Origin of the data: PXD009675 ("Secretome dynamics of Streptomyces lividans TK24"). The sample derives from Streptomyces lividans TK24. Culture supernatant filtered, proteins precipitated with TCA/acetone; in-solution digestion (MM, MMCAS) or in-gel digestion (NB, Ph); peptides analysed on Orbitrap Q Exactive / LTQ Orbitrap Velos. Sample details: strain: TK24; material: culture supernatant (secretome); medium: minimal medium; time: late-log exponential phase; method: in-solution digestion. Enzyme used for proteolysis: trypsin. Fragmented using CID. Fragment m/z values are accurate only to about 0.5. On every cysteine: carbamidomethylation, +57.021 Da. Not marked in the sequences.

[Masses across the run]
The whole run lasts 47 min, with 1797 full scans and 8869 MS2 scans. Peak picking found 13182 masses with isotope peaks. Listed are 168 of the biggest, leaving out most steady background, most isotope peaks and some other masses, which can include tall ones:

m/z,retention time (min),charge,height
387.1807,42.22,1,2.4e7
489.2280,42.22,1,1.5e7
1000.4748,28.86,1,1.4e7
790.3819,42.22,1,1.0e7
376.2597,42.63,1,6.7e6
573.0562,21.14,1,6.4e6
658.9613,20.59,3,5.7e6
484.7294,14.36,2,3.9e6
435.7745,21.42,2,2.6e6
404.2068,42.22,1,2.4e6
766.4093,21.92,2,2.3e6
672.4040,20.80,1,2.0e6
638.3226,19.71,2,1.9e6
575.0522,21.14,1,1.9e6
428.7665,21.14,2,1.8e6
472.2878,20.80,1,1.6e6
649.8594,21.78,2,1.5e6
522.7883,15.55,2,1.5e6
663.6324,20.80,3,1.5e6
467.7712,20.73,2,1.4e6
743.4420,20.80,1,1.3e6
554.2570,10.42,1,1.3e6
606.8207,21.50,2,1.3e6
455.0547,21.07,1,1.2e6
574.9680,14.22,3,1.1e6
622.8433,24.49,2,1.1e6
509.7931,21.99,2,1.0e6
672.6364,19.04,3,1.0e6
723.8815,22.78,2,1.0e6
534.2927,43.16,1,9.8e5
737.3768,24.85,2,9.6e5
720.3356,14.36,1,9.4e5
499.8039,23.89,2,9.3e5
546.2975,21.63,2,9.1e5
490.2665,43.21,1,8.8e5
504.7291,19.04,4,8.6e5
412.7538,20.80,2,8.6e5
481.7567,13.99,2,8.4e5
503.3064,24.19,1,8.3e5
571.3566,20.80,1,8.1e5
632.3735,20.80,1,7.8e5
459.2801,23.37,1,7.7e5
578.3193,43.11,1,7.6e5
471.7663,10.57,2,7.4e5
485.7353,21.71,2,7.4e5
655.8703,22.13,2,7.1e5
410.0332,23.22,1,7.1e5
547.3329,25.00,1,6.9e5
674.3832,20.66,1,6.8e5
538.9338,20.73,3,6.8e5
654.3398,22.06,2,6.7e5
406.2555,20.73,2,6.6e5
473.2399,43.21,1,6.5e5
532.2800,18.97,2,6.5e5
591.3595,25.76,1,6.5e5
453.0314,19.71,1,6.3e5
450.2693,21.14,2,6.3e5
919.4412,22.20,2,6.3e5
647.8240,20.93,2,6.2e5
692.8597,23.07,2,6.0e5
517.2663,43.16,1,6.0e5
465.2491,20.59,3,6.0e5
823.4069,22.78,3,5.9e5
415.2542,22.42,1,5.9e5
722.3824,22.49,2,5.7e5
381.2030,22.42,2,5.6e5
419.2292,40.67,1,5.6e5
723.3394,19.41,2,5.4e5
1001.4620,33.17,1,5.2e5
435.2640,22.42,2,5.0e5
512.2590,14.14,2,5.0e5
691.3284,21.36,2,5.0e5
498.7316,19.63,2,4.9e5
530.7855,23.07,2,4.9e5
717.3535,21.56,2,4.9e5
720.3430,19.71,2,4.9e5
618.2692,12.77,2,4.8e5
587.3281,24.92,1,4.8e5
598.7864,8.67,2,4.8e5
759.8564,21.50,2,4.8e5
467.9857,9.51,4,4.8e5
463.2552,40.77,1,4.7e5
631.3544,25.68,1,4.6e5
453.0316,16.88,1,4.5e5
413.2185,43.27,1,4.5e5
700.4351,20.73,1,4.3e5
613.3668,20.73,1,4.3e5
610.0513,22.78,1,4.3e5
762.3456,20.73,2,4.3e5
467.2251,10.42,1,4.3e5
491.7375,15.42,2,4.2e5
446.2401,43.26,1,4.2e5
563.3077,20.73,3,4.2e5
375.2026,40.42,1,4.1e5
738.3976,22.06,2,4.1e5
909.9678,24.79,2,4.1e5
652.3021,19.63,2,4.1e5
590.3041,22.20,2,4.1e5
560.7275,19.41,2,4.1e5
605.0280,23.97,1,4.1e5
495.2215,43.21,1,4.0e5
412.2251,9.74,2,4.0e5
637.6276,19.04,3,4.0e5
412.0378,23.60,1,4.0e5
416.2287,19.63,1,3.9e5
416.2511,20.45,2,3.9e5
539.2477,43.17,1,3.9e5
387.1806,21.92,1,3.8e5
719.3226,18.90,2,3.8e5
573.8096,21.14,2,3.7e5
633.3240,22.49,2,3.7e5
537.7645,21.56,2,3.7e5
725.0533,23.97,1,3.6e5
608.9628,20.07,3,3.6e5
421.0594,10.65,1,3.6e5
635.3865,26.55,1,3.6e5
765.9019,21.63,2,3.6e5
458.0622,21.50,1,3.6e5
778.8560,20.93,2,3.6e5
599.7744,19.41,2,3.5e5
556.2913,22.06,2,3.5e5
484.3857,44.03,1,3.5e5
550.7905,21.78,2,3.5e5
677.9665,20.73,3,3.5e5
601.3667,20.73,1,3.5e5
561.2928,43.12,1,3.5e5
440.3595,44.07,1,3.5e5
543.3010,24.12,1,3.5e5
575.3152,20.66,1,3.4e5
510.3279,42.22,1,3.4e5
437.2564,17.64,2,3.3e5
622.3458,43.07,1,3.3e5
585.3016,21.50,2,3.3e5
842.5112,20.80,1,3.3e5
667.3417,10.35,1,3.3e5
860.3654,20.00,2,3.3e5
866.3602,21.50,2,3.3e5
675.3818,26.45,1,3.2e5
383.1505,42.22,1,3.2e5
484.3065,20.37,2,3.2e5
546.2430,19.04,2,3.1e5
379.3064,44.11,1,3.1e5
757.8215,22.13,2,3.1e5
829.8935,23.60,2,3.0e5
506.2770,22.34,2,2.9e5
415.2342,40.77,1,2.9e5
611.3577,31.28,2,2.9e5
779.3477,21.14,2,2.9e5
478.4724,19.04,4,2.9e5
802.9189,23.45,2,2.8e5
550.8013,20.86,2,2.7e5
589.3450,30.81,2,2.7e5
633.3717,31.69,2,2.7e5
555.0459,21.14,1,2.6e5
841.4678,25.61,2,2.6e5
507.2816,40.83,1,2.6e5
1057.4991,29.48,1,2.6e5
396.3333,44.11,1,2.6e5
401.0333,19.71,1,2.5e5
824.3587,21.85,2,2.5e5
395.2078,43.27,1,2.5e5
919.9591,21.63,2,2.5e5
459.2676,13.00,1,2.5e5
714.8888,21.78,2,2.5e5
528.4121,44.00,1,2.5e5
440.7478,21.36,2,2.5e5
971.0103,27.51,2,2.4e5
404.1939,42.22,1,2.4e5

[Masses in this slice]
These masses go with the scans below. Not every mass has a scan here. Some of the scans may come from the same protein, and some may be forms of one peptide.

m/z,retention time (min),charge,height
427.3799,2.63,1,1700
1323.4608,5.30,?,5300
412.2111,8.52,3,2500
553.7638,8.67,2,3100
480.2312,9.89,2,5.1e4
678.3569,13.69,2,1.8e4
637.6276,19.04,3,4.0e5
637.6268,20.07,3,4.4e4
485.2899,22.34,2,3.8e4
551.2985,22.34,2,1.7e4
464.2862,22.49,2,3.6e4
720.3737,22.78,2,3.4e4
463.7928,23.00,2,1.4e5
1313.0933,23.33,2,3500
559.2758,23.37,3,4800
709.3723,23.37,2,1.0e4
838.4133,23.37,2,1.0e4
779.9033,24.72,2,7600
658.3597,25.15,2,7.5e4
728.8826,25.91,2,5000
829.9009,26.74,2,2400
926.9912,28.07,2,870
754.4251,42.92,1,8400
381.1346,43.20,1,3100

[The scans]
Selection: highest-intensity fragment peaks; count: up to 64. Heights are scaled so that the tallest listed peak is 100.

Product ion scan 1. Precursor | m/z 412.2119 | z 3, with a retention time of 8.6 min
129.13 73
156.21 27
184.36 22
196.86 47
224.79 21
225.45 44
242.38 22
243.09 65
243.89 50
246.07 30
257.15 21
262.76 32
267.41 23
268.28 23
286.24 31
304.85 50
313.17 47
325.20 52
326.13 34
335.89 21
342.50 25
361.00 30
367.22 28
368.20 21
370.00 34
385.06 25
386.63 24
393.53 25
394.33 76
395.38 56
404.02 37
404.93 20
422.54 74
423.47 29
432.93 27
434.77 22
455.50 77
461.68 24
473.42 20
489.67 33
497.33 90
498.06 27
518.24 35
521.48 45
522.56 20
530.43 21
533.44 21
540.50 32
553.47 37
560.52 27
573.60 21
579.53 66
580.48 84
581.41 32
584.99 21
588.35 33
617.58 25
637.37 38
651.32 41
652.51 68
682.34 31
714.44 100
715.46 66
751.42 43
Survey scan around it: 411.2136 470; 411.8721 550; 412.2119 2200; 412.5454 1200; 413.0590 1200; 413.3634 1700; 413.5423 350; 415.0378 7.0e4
Fragment ions:
156.21 → y1 +H
422.54 → y3 +HE
521.48 → y4 +V
461.68 → y8(2+)
497.33 → y9(2+) +A
242.38 → b2 +KI
714.44 → b7
540.50 → b10(2+) +VHE
423.47 → y3+i
522.56 → y4+i
Peptide candidates:
  KIAATNDVHEH (prob. 0.99)
Source protein: Aminopeptidase N (SLIV_04830, A0ABN4DLA4)

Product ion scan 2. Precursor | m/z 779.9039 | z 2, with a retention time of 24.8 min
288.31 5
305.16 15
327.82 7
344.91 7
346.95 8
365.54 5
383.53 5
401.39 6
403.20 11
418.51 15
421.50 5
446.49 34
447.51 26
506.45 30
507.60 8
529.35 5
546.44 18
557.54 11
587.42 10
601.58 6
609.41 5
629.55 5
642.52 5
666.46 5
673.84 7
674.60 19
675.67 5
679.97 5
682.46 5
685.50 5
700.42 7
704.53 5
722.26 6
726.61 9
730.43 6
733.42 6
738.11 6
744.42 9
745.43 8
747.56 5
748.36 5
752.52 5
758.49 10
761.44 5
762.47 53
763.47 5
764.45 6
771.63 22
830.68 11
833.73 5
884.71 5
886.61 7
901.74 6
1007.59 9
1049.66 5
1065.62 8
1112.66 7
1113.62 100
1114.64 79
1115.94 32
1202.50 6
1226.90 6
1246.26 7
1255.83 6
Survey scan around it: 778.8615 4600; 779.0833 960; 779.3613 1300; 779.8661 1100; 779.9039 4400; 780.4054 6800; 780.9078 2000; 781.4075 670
Fragment ions:
546.44 → y6
674.60 → y7 +Q
830.68 → y9 +GV
901.74 → y10 +A
1113.62 → y12 +PD
557.54 → y12(2+)
1226.90 → y13 +L
446.49 → b5
1112.66 → b12
884.71 → y10-NH3
418.51 → a5
758.49 → a9
675.67 → y7+i
1114.64 → y12+i
Peptide candidates:
  GAGFLPDAGVQVTGGGR (prob. 0.90)
Source protein: Secreted protein (SLIV_03130, A0ABN4DLW1)

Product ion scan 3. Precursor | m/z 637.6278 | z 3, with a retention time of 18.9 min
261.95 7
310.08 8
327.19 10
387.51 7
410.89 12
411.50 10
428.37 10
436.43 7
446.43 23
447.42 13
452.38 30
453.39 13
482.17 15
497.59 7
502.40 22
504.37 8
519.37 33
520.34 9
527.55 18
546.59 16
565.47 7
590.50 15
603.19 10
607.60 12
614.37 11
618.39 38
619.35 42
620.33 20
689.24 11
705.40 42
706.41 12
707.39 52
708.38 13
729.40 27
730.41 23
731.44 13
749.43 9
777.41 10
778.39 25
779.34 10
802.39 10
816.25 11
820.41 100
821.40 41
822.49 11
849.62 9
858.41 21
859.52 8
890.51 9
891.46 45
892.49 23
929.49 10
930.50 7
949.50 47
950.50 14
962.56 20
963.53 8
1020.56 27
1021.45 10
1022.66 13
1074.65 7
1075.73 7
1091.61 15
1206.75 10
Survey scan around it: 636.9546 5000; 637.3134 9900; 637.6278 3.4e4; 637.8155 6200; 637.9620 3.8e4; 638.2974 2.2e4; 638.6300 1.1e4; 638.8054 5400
Fragment ions:
707.39 → y6
820.41 → y7 +L
410.89 → y7(2+)
891.46 → y8 +A
446.43 → y8(2+)
778.39 → b6
1020.56 → b8 +EL
1091.61 → b9 +A
546.59 → b9(2+)
603.19 → b10(2+) +L
802.39 → y7-H2O or b14-H2O(2+)
708.38 → y6+i
779.34 → b6+i
821.40 → y7+i
892.49 → y8+i
1021.45 → b8+i
Peptide candidates:
  SDEFWLELALECGADR (prob. 0.45)
  SDEFWLELLAECGADR (prob. 0.30)
These differ by one swap of neighbours.

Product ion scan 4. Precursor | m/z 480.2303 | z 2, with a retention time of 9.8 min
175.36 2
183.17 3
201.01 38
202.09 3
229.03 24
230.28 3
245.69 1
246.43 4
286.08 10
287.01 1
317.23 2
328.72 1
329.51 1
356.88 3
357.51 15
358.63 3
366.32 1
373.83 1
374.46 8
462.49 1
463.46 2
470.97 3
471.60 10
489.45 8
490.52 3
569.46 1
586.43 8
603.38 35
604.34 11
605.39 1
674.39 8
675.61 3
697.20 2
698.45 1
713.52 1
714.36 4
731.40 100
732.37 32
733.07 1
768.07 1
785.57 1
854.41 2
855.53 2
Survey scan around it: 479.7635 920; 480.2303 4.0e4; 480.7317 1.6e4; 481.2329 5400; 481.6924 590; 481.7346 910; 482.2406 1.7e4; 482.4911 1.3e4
Fragment ions:
246.43 → y2 +AR
317.23 → y3 +A
374.46 → y4 +G
489.45 → y5 +D
603.38 → y6 +N
674.39 → y7 +A
731.40 → y8 +G
229.03 → b2 +DL
286.08 → b3 +G
697.20 → b8-NH3
201.01 → a2
357.51 → y8-H2O(2+) or b4
471.60 → precursor-H2O(2+)
490.52 → y5+i
604.34 → y6+i
732.37 → y8+i
Peptide candidates:
  DLGANDGAAR (prob. 0.99)
Source protein: Aminopeptidase N (SLIV_04830, A0ABN4DLA4)

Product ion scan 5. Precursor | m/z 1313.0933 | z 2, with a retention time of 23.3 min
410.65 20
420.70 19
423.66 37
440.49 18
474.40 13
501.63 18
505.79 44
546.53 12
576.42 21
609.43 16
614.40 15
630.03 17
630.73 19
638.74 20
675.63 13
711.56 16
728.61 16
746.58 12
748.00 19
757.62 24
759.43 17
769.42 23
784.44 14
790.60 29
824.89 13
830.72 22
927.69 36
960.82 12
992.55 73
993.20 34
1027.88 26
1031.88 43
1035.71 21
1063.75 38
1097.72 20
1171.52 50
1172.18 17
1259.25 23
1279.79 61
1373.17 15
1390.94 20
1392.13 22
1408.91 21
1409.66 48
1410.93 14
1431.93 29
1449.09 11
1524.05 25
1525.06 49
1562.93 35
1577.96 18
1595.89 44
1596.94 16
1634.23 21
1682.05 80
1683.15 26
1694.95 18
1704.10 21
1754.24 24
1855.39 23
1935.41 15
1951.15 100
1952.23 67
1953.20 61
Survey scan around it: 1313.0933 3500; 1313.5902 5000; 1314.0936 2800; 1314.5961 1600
Fragment ions:
790.60 → y7
992.55 → y9 +SD
1063.75 → y10 +A
1279.79 → y12 +TD
1408.91 → y13 +E
1524.05 → y14 +D
1682.05 → y16 +SA
927.69 → y18(2+) +TA
1951.15 → y19 +P
1171.52 → y22(2+) +VYE
546.53 → b5
675.63 → b6 +E
1031.88 → b10
1562.93 → b15
1634.23 → b16 +A
1577.96 → y15-NH3
1683.15 → y16+i
1952.23 → y19+i
Peptide candidates:
  AVLVYEPTASADETDASDENEEAAK (prob. 0.99)
Source protein: Zinc protease (SLIV_09420, A0ABM5QYJ6)

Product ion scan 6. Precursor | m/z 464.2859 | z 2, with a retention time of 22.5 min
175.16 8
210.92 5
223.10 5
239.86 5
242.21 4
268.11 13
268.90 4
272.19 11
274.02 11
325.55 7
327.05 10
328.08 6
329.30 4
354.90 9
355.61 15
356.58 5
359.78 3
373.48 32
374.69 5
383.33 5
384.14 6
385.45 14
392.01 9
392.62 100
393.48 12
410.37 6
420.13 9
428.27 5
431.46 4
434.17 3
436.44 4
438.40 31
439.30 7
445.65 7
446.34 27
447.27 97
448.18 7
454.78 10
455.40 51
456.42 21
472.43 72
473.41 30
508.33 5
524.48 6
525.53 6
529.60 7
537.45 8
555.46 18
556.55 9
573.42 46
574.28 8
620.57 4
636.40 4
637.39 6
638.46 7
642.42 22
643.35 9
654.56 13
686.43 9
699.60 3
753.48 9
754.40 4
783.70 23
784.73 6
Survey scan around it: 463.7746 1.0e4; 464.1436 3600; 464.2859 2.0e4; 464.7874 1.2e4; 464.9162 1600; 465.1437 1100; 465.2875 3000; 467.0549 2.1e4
Fragment ions:
175.16 → y1 +R
373.48 → y3 +VV
472.43 → y4 +V
573.42 → y5 +T
686.43 → y6 +L
783.70 → y7 +P
392.62 → y7(2+)
242.21 → b3 +GSP
555.46 → b6 +LTV
654.56 → b7 +V
753.48 → b8 +V
438.40 → b5-H2O
537.45 → b6-H2O
455.40 → precursor-H2O(2+)
439.30 → b5-H2O+i
473.41 → y4+i
574.28 → y5+i
754.40 → b8+i
784.73 → y7+i
Peptide candidates:
  GSPLTVVVR (prob. 0.99)
Source protein: Aminopeptidase N (SLIV_04830, A0ABN4DLA4)

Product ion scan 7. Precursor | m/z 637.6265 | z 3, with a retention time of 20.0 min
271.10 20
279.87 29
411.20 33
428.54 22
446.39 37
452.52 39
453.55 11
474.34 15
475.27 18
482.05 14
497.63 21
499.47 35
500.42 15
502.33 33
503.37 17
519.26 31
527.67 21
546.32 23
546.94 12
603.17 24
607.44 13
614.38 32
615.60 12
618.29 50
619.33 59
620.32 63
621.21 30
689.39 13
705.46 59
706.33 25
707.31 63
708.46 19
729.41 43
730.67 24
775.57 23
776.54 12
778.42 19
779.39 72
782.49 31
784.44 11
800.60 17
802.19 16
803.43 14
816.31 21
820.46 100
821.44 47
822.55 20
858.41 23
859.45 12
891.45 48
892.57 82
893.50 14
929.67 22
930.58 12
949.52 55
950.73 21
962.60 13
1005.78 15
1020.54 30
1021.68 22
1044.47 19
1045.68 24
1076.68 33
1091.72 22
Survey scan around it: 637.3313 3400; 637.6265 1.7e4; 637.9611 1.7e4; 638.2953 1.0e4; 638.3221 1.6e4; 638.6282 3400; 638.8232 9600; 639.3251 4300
Fragment ions:
707.31 → y6
891.45 → y8 +LA
446.39 → y8(2+)
1020.54 → b8
603.17 → b10(2+) +LA
689.39 → y6-H2O
778.42 → y7 or b6
708.46 → y6+i
1021.68 → b8+i
Peptide candidates:
  SDEFWLELLAECGADR (prob. 0.80)
  SDEFWLELALECGADR (prob. 0.10)
These differ by one swap of neighbours.
Source protein: DNA-binding protein (SLIV_31885, A0ABM5RAD0), if the peptide is right

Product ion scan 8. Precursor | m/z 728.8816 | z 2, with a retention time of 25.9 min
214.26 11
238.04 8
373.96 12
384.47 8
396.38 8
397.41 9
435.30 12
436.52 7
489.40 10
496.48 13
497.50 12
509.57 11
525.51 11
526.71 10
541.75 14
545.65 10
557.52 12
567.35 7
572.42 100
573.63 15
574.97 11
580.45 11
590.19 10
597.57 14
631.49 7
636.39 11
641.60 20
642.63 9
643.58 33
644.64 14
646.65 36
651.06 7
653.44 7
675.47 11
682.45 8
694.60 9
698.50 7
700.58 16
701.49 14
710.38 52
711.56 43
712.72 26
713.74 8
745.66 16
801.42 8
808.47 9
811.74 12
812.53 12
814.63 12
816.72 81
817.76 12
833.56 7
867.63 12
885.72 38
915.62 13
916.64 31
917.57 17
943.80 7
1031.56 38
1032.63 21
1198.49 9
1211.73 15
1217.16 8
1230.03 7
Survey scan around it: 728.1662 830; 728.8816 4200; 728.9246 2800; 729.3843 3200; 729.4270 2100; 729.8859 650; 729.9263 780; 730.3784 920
Fragment ions:
572.42 → y6
643.58 → y7 +A
916.64 → y9 +WS
1031.56 → y10 +D
700.58 → y14(2+)
814.63 → b8
885.72 → b9 +A
1211.73 → b13
867.63 → b9-H2O
214.26 → a3
644.64 → y7+i
917.57 → y9+i
1032.63 → y10+i
Peptide candidates:
  GAIALDWSAPGTAAR (prob. 0.90)
Source protein: Secreted protein (SLIV_03130, A0ABN4DLW1)

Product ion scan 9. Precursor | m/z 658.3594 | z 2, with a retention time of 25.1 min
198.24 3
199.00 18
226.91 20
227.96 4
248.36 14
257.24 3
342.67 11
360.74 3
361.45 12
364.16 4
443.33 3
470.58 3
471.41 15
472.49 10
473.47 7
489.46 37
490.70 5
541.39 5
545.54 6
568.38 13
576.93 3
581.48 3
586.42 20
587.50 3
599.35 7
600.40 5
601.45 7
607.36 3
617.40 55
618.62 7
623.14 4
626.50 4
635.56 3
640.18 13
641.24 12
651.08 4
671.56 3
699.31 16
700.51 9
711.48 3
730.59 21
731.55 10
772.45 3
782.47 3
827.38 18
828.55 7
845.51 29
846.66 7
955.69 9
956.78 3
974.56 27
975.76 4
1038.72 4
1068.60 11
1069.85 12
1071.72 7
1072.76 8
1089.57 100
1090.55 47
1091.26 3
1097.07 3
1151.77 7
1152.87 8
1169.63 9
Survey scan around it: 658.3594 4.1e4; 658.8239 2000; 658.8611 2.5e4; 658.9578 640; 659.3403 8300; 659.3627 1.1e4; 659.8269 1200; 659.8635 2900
Fragment ions:
248.36 → y2 +TK
361.45 → y3 +L
489.46 → y4 +Q
617.40 → y5 +Q
730.59 → y6 +I
845.51 → y7 +D
974.56 → y8 +E
1089.57 → y9 +D
545.54 → y9(2+)
471.41 → b4
586.42 → b5 +D
699.31 → b6 +I
827.38 → b7 +Q
955.69 → b8 +Q
1068.60 → b9 +L
1169.63 → b10 +T
599.35 → y5-H2O
1071.72 → y9-H2O
568.38 → b5-H2O
1151.77 → b10-H2O
443.33 → a4
587.50 → b5+i
700.51 → b6+i
731.55 → y6+i
846.66 → y7+i
956.78 → b8+i
1090.55 → y9+i
Peptide candidates:
  LLDEDIQQLTK (prob. 0.99)
Source protein: ESAT-6-like protein (SLIV_09975, A0ABN4DNU5)

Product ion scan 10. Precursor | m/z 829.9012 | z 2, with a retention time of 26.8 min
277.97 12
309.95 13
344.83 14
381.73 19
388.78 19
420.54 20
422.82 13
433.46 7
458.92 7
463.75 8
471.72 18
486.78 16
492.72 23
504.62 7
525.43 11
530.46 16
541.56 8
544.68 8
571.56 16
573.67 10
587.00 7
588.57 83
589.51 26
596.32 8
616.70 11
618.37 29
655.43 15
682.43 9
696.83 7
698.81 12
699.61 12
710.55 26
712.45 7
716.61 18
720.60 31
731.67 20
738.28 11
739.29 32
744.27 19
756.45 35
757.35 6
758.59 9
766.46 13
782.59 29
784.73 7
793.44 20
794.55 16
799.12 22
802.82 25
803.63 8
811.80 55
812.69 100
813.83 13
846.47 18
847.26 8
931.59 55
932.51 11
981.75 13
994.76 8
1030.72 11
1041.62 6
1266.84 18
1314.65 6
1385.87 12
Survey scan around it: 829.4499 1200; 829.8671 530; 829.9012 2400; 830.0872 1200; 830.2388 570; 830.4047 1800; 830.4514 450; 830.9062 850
Fragment ions:
618.37 → y6
731.67 → y7 +I
802.82 → y8 +A
931.59 → y9 +E
1030.72 → y10 +V
1041.62 → b10
1314.65 → b13 +DSA
1385.87 → b14 +A
784.73 → y8-H2O
710.55 → b7-H2O
803.63 → y8+i
932.51 → y9+i
Peptide candidates:
  [-17.0265]-QGTEETVEAIDSAAVR (prob. 0.90)
Source protein: Protease (SLIV_09415, A0ABN4DNM0)

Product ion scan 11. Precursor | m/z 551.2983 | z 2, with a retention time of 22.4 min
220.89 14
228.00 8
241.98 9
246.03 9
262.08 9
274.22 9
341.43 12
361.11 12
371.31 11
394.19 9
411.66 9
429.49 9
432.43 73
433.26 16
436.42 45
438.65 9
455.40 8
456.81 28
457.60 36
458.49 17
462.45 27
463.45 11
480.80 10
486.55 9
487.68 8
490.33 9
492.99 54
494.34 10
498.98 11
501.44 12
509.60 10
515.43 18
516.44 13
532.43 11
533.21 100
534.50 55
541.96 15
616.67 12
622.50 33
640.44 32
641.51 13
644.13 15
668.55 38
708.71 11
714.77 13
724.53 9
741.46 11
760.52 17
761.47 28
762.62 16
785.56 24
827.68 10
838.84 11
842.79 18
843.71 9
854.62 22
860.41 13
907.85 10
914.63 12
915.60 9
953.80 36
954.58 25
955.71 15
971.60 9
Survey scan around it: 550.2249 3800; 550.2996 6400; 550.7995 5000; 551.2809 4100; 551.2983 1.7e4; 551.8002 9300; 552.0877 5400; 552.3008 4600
Fragment ions:
262.08 → y2 +SR
462.45 → y4 +TV
785.56 → y7 +PLL
842.79 → y8 +G
640.44 → b7
741.46 → b8 +T
622.50 → b7-H2O
463.45 → y4+i
641.51 → b7+i
843.71 → y8+i
Peptide candidates:
  DGSGPLLTVSR (prob. 0.90)
Source protein: Large membrane protein (SLIV_26905, A0ABN4DYX0)

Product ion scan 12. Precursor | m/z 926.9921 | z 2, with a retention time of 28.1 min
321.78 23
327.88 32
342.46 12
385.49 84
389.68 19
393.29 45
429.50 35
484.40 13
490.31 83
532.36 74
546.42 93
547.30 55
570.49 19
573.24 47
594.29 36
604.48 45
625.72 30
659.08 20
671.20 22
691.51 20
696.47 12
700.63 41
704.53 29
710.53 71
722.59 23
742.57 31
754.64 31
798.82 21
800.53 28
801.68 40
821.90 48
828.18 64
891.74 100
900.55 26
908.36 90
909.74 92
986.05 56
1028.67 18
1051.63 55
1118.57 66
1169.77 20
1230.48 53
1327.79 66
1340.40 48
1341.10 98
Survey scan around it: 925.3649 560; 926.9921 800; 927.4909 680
Fragment ions:
385.49 → y3 +PLR
570.49 → y5 +GQ
800.53 → y7 +TE
1028.67 → y9 +EV
1327.79 → y12 +LAD
429.50 → b4
710.53 → b7 +PLA
Peptide candidates:
  IDVTPLADEVTEGQPLR (prob. 0.45)
Source protein: Secreted protein (SLIV_03130, A0ABN4DLW1), if the peptide is right

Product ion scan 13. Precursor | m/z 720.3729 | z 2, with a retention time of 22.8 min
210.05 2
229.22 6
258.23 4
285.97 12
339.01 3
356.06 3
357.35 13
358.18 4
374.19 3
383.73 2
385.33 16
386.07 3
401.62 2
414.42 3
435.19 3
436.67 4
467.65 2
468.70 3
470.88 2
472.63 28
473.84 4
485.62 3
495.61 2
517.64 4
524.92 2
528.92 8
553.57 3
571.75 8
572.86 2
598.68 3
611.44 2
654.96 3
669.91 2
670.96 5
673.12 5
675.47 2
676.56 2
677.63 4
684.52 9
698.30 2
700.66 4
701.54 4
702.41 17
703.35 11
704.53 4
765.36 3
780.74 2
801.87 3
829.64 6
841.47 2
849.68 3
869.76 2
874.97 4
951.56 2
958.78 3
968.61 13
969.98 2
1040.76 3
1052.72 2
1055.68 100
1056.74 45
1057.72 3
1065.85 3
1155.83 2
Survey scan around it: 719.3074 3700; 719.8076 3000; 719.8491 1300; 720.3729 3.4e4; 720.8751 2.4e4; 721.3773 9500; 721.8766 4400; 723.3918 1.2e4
Fragment ions:
472.63 → y4
571.75 → y5 +V
700.66 → y6 +E
829.64 → y7 +E
958.78 → y8 +E
1055.68 → y9 +P
285.97 → b3 +VGE
385.33 → b4 +V
611.44 → b6 +PE
968.61 → b9 +EEV
1065.85 → b10 +P
553.57 → y5-H2O
258.23 → a3
357.35 → a4 or y3-H2O
572.86 → y5+i
1056.74 → y9+i
Peptide candidates:
  VGEVPEEEVPLSR (prob. 0.99)
Source protein: Secreted protein (SLIV_03130, A0ABN4DLW1)

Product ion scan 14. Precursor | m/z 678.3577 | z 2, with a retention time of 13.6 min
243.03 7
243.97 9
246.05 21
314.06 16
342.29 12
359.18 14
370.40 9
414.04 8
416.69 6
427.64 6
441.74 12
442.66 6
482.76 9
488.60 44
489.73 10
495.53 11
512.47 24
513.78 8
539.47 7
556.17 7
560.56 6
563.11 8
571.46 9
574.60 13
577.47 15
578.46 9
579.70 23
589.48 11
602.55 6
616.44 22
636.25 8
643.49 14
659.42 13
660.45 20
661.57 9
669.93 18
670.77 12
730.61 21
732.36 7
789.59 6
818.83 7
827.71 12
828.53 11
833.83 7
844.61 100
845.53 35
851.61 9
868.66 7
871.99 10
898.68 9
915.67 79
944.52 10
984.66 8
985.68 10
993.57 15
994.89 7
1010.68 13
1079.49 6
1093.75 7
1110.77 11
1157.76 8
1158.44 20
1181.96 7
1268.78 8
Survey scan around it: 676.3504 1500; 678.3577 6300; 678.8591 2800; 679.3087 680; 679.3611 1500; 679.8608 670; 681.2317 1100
Fragment ions:
359.18 → y3 +LAR
488.60 → y4 +E
616.44 → y5 +Q
730.61 → y6 +N
844.61 → y7 +N
915.67 → y8 +A
1157.76 → y10 +NQ
579.70 → y10(2+)
512.47 → b5
868.66 → b8 +NNQ
1110.77 → b10 +EL
1181.96 → b11 +A
342.29 → y3-NH3
414.04 → y7-H2O(2+)
898.68 → y8-NH3
495.53 → b5-NH3
851.61 → b8-NH3
1093.75 → b10-NH3
489.73 → y4+i
845.53 → y7+i
Peptide candidates:
  VVNQANNQELAR (prob. 0.99)
Source protein: TerD-like protein (SLIV_34735, A0ABM5RBG7)

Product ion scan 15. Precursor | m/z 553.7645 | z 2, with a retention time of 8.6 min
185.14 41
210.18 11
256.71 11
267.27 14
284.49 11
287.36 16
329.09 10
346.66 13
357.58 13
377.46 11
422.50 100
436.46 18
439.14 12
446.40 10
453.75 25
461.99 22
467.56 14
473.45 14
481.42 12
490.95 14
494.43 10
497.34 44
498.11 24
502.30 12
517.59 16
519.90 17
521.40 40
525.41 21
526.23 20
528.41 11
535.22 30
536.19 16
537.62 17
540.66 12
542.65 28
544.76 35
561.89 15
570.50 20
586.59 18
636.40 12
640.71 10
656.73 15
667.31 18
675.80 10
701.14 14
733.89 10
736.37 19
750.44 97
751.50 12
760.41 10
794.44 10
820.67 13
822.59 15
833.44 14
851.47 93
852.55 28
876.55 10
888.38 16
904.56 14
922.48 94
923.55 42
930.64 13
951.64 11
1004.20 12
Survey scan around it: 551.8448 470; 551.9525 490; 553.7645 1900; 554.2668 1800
Relative to scan 1, the neutral mass is about 128.10 Da lighter. The peaks in common include that scan's y4, y8(2+) and y9(2+).
Fragment ions:
521.40 → y4
636.40 → y5 +D
750.44 → y6 +N
851.47 → y7 +T
922.48 → y8 +A
461.99 → y8(2+)
497.34 → y9(2+) +A
185.14 → b2 +IA
822.59 → b8
951.64 → b9 +E
833.44 → y7-H2O
544.76 → precursor-H2O(2+)
751.50 → y6+i
852.55 → y7+i
923.55 → y8+i
Peptide candidates:
  IAATNDVHEH (prob. 0.99)
Source protein: Aminopeptidase N (SLIV_04830, A0ABN4DLA4)

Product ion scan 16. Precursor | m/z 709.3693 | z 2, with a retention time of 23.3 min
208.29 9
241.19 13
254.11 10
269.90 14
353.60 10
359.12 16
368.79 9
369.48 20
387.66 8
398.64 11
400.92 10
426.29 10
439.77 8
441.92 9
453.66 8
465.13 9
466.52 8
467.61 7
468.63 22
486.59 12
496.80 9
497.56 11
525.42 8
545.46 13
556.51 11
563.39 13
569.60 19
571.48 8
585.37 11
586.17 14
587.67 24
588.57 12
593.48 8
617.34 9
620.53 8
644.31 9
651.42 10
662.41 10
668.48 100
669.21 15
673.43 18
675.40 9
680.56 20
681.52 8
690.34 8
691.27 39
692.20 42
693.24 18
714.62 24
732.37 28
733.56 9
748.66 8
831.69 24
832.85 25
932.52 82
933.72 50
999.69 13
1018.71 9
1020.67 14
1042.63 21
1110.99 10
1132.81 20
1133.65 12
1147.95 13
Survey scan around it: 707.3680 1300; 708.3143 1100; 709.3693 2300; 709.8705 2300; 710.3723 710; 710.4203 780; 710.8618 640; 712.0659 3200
Fragment ions:
571.48 → y5
668.48 → y6 +P
831.69 → y7 +Y
932.52 → y8 +T
1132.81 → y10 +TV
387.66 → b4
486.59 → b5 +V
587.67 → b6 +T
369.48 → b4-H2O
569.60 → b6-H2O
999.69 → b10-H2O
588.57 → b6+i
1133.65 → y10+i
Peptide candidates:
  DAVTVTYPAVEPR (prob. 0.99)
Source protein: Large membrane protein (SLIV_26905, A0ABN4DYX0)

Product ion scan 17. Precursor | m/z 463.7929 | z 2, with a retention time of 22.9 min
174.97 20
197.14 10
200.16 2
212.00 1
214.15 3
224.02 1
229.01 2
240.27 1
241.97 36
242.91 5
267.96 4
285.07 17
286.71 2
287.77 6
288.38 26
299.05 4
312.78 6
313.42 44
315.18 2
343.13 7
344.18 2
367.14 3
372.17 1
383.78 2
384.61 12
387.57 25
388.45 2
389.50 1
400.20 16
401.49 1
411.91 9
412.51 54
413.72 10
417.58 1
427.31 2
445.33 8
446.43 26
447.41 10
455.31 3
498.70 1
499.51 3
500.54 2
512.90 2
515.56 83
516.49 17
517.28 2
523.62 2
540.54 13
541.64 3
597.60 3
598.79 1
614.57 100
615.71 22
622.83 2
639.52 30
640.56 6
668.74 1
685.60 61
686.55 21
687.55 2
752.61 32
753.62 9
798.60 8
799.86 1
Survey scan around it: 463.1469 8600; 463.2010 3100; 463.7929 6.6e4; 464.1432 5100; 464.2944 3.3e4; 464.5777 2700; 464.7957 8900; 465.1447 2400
Fragment ions:
288.38 → y2 +LR
387.57 → y3 +V
515.56 → y4 +Q
614.57 → y5 +V
685.60 → y6 +A
798.60 → y7 +L
400.20 → y7(2+)
313.42 → b4
412.51 → b5 +V
540.54 → b6 +Q
639.52 → b7 +V
752.61 → b8 +L
597.60 → y5-NH3
388.45 → y3+i
516.49 → y4+i
541.64 → b6+i
598.79 → y5-NH3+i
615.71 → y5+i
640.56 → b7+i
686.55 → y6+i
753.62 → b8+i
Peptide candidates:
  GALAVQVLR (prob. 0.99)
Source protein: Aminopeptidase N (SLIV_04830, A0ABN4DLA4)

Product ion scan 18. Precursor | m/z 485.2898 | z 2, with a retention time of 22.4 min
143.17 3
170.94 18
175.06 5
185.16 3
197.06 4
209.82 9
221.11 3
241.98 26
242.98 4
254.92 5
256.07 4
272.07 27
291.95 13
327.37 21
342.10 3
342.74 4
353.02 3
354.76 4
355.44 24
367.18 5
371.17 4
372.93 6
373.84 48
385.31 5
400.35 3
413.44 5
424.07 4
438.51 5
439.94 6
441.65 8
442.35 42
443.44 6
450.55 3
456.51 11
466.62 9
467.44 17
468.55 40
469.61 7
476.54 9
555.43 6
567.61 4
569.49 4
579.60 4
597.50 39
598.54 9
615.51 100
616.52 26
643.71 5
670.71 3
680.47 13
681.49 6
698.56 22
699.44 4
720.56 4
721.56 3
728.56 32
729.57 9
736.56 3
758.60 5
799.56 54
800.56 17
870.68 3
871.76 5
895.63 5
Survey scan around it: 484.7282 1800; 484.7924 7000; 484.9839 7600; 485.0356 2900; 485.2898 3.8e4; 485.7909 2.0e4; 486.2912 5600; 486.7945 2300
Fragment ions:
615.51 → y5
728.56 → y6 +L
799.56 → y7 +A
400.35 → y7(2+)
870.68 → y8 +A
355.44 → b4
597.50 → b6 +EL
698.56 → b7 +T
680.47 → b7-H2O
143.17 → a2
327.37 → a4
569.49 → a6
476.54 → precursor-H2O(2+)
598.54 → b6+i
616.52 → y5+i
681.49 → b7-H2O+i
699.44 → b7+i
729.57 → y6+i
800.56 → y7+i
Peptide candidates:
  VAALELTPR (prob. 0.99)
Source protein: Secreted protein (SLIV_03130, A0ABN4DLW1)

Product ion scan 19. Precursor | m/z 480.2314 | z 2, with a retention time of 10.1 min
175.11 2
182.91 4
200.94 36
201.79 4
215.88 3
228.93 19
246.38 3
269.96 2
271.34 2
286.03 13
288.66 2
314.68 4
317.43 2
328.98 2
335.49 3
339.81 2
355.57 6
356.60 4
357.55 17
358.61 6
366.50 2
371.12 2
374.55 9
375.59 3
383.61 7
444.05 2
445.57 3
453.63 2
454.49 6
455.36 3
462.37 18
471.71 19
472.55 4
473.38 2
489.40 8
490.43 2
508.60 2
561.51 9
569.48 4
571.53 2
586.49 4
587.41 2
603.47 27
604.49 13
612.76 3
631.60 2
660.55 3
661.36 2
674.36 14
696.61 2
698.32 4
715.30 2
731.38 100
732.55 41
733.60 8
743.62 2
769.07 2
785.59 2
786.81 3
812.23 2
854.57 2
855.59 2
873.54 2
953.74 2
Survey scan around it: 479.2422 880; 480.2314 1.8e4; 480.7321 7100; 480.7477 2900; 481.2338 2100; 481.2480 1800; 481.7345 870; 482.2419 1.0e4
Same precursor as scan 4 and at about the same time. Recurring here: scan 4's b3, y2, y4, y5, y6, y7 and y8.
Fragment ions:
175.11 → y1 +R
246.38 → y2 +A
374.55 → y4 +GA
489.40 → y5 +D
603.47 → y6 +N
674.36 → y7 +A
731.38 → y8 +G
286.03 → b3 +DLG
785.59 → b9
454.49 → b5-NH3
569.48 → b6-NH3
200.94 → a2
357.55 → b4 or y8-H2O(2+)
471.71 → precursor-H2O(2+)
375.59 → y4+i
490.43 → y5+i
604.49 → y6+i
732.55 → y8+i
Peptide candidates:
  DLGANDGAAR (prob. 0.99)
Source protein: Aminopeptidase N (SLIV_04830, A0ABN4DLA4)

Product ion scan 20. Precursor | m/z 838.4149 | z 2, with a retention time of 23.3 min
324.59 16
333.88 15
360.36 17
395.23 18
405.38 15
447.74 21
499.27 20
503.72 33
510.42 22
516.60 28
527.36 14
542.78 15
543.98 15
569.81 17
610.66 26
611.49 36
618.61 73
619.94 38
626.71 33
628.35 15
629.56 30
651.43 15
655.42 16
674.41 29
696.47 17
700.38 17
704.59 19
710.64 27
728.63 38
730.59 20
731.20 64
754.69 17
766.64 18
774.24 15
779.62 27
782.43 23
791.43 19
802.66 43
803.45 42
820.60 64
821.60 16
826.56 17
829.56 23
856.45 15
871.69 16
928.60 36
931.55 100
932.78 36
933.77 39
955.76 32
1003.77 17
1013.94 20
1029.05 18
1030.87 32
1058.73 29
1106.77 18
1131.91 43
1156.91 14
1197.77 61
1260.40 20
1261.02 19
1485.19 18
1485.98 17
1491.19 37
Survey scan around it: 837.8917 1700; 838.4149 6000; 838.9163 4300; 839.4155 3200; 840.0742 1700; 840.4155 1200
Against scan 10, the neutral mass is about 17.03 Da heavier. Shared peaks include that scan's y6, y8, y9 and y10. Moved by the same mass: that scan's b10 to 1058.73.
Fragment ions:
503.72 → y5
618.61 → y6 +D
802.66 → y8 +AI
931.55 → y9 +E
1030.87 → y10 +V
1131.91 → y11 +T
1261.02 → y12 +E
1491.19 → y14 +TE
1058.73 → b10
527.36 → b5-H2O
628.35 → b6-H2O
629.56 → b6-NH3
728.63 → b7-NH3
1156.91 → b11-NH3
829.56 → precursor-H2O(2+)
Peptide candidates:
  QGTEETVEAIDSAAVR (prob. 0.99)
Source protein: Protease (SLIV_09415, A0ABN4DNM0)

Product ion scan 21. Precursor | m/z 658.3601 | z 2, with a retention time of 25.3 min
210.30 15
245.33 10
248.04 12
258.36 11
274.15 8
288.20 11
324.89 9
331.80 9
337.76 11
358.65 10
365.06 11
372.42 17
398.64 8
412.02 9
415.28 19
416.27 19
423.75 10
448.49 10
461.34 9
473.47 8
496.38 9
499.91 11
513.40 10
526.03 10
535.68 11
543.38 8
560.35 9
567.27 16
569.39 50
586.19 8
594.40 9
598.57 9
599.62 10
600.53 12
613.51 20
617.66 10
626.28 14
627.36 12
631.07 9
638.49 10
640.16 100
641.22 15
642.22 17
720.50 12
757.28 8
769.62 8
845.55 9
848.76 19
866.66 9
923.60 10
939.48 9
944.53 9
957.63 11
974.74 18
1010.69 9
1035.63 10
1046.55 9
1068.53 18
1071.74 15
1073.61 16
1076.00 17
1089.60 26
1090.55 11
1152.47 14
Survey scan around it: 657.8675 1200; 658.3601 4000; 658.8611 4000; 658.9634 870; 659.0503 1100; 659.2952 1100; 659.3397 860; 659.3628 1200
The same precursor as scan 9 and at about the same time. The peaks in common include scan 9's b5, b9, y2, y7 and y9.
Fragment ions:
248.04 → y2 +TK
845.55 → y7
1089.60 → y9 +DE
586.19 → b5
1068.53 → b9
1090.55 → y9+i
Peptide candidates:
  LLDEDIQQLTK (prob. 0.90)
Source protein: ESAT-6-like protein (SLIV_09975, A0ABN4DNU5)

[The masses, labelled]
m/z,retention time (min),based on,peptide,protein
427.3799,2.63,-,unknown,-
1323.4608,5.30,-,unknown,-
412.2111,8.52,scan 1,KIAATNDVHEH,Aminopeptidase N (A0ABN4DLA4)
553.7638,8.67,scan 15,IAATNDVHEH,Aminopeptidase N (A0ABN4DLA4)
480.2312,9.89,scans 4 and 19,DLGANDGAAR,Aminopeptidase N (A0ABN4DLA4)
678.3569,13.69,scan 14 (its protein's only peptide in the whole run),VVNQANNQELAR,TerD-like protein (A0ABM5RBG7) (rests on one peptide)
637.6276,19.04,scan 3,SDEFWLELALECGADR (only a guess),-
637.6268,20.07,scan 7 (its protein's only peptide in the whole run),SDEFWLELLAECGADR (uncertain),"DNA-binding protein (A0ABM5RAD0), if the peptide is right (rests on one peptide)"
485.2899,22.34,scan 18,VAALELTPR,Secreted protein (A0ABN4DLW1)
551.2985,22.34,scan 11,DGSGPLLTVSR,Large membrane protein (A0ABN4DYX0)
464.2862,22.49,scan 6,GSPLTVVVR,Aminopeptidase N (A0ABN4DLA4)
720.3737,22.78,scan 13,VGEVPEEEVPLSR,Secreted protein (A0ABN4DLW1)
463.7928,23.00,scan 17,GALAVQVLR,Aminopeptidase N (A0ABN4DLA4)
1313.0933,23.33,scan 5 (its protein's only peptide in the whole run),AVLVYEPTASADETDASDENEEAAK,Zinc protease (A0ABM5QYJ6) (rests on one peptide)
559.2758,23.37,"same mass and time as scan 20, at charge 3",QGTEETVEAIDSAAVR,Protease (A0ABN4DNM0)
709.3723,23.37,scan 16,DAVTVTYPAVEPR,Large membrane protein (A0ABN4DYX0)
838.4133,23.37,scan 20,QGTEETVEAIDSAAVR,Protease (A0ABN4DNM0)
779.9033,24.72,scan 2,GAGFLPDAGVQVTGGGR,Secreted protein (A0ABN4DLW1)
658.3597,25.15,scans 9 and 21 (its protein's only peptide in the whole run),LLDEDIQQLTK,ESAT-6-like protein (A0ABN4DNU5) (rests on one peptide)
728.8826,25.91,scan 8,GAIALDWSAPGTAAR,Secreted protein (A0ABN4DLW1)
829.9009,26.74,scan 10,[-17.0265]-QGTEETVEAIDSAAVR,Protease (A0ABN4DNM0)
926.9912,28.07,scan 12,IDVTPLADEVTEGQPLR (only a guess),"Secreted protein (A0ABN4DLW1), if the peptide is right"
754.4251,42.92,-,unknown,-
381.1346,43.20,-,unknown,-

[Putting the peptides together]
- Scans 1, 4, 6, 15, 17 and 19: 5 peptides of Aminopeptidase N (SLIV_04830, A0ABN4DLA4). These scans cover residues 121-129, 247-256, 399-407 and 488-498 of its 498 residues.
- Scans 2, 8, 13 and 18: 4 peptides of Secreted protein (SLIV_03130, A0ABN4DLW1). These scans cover residues 513-529, 566-580, 663-671 and 863-875 of its 934 residues. Scan 12 may belong here too.
- Scans 11 and 16: 2 peptides of Large membrane protein (SLIV_26905, A0ABN4DYX0). These scans cover residues 156-166 and 379-391 of its 516 residues.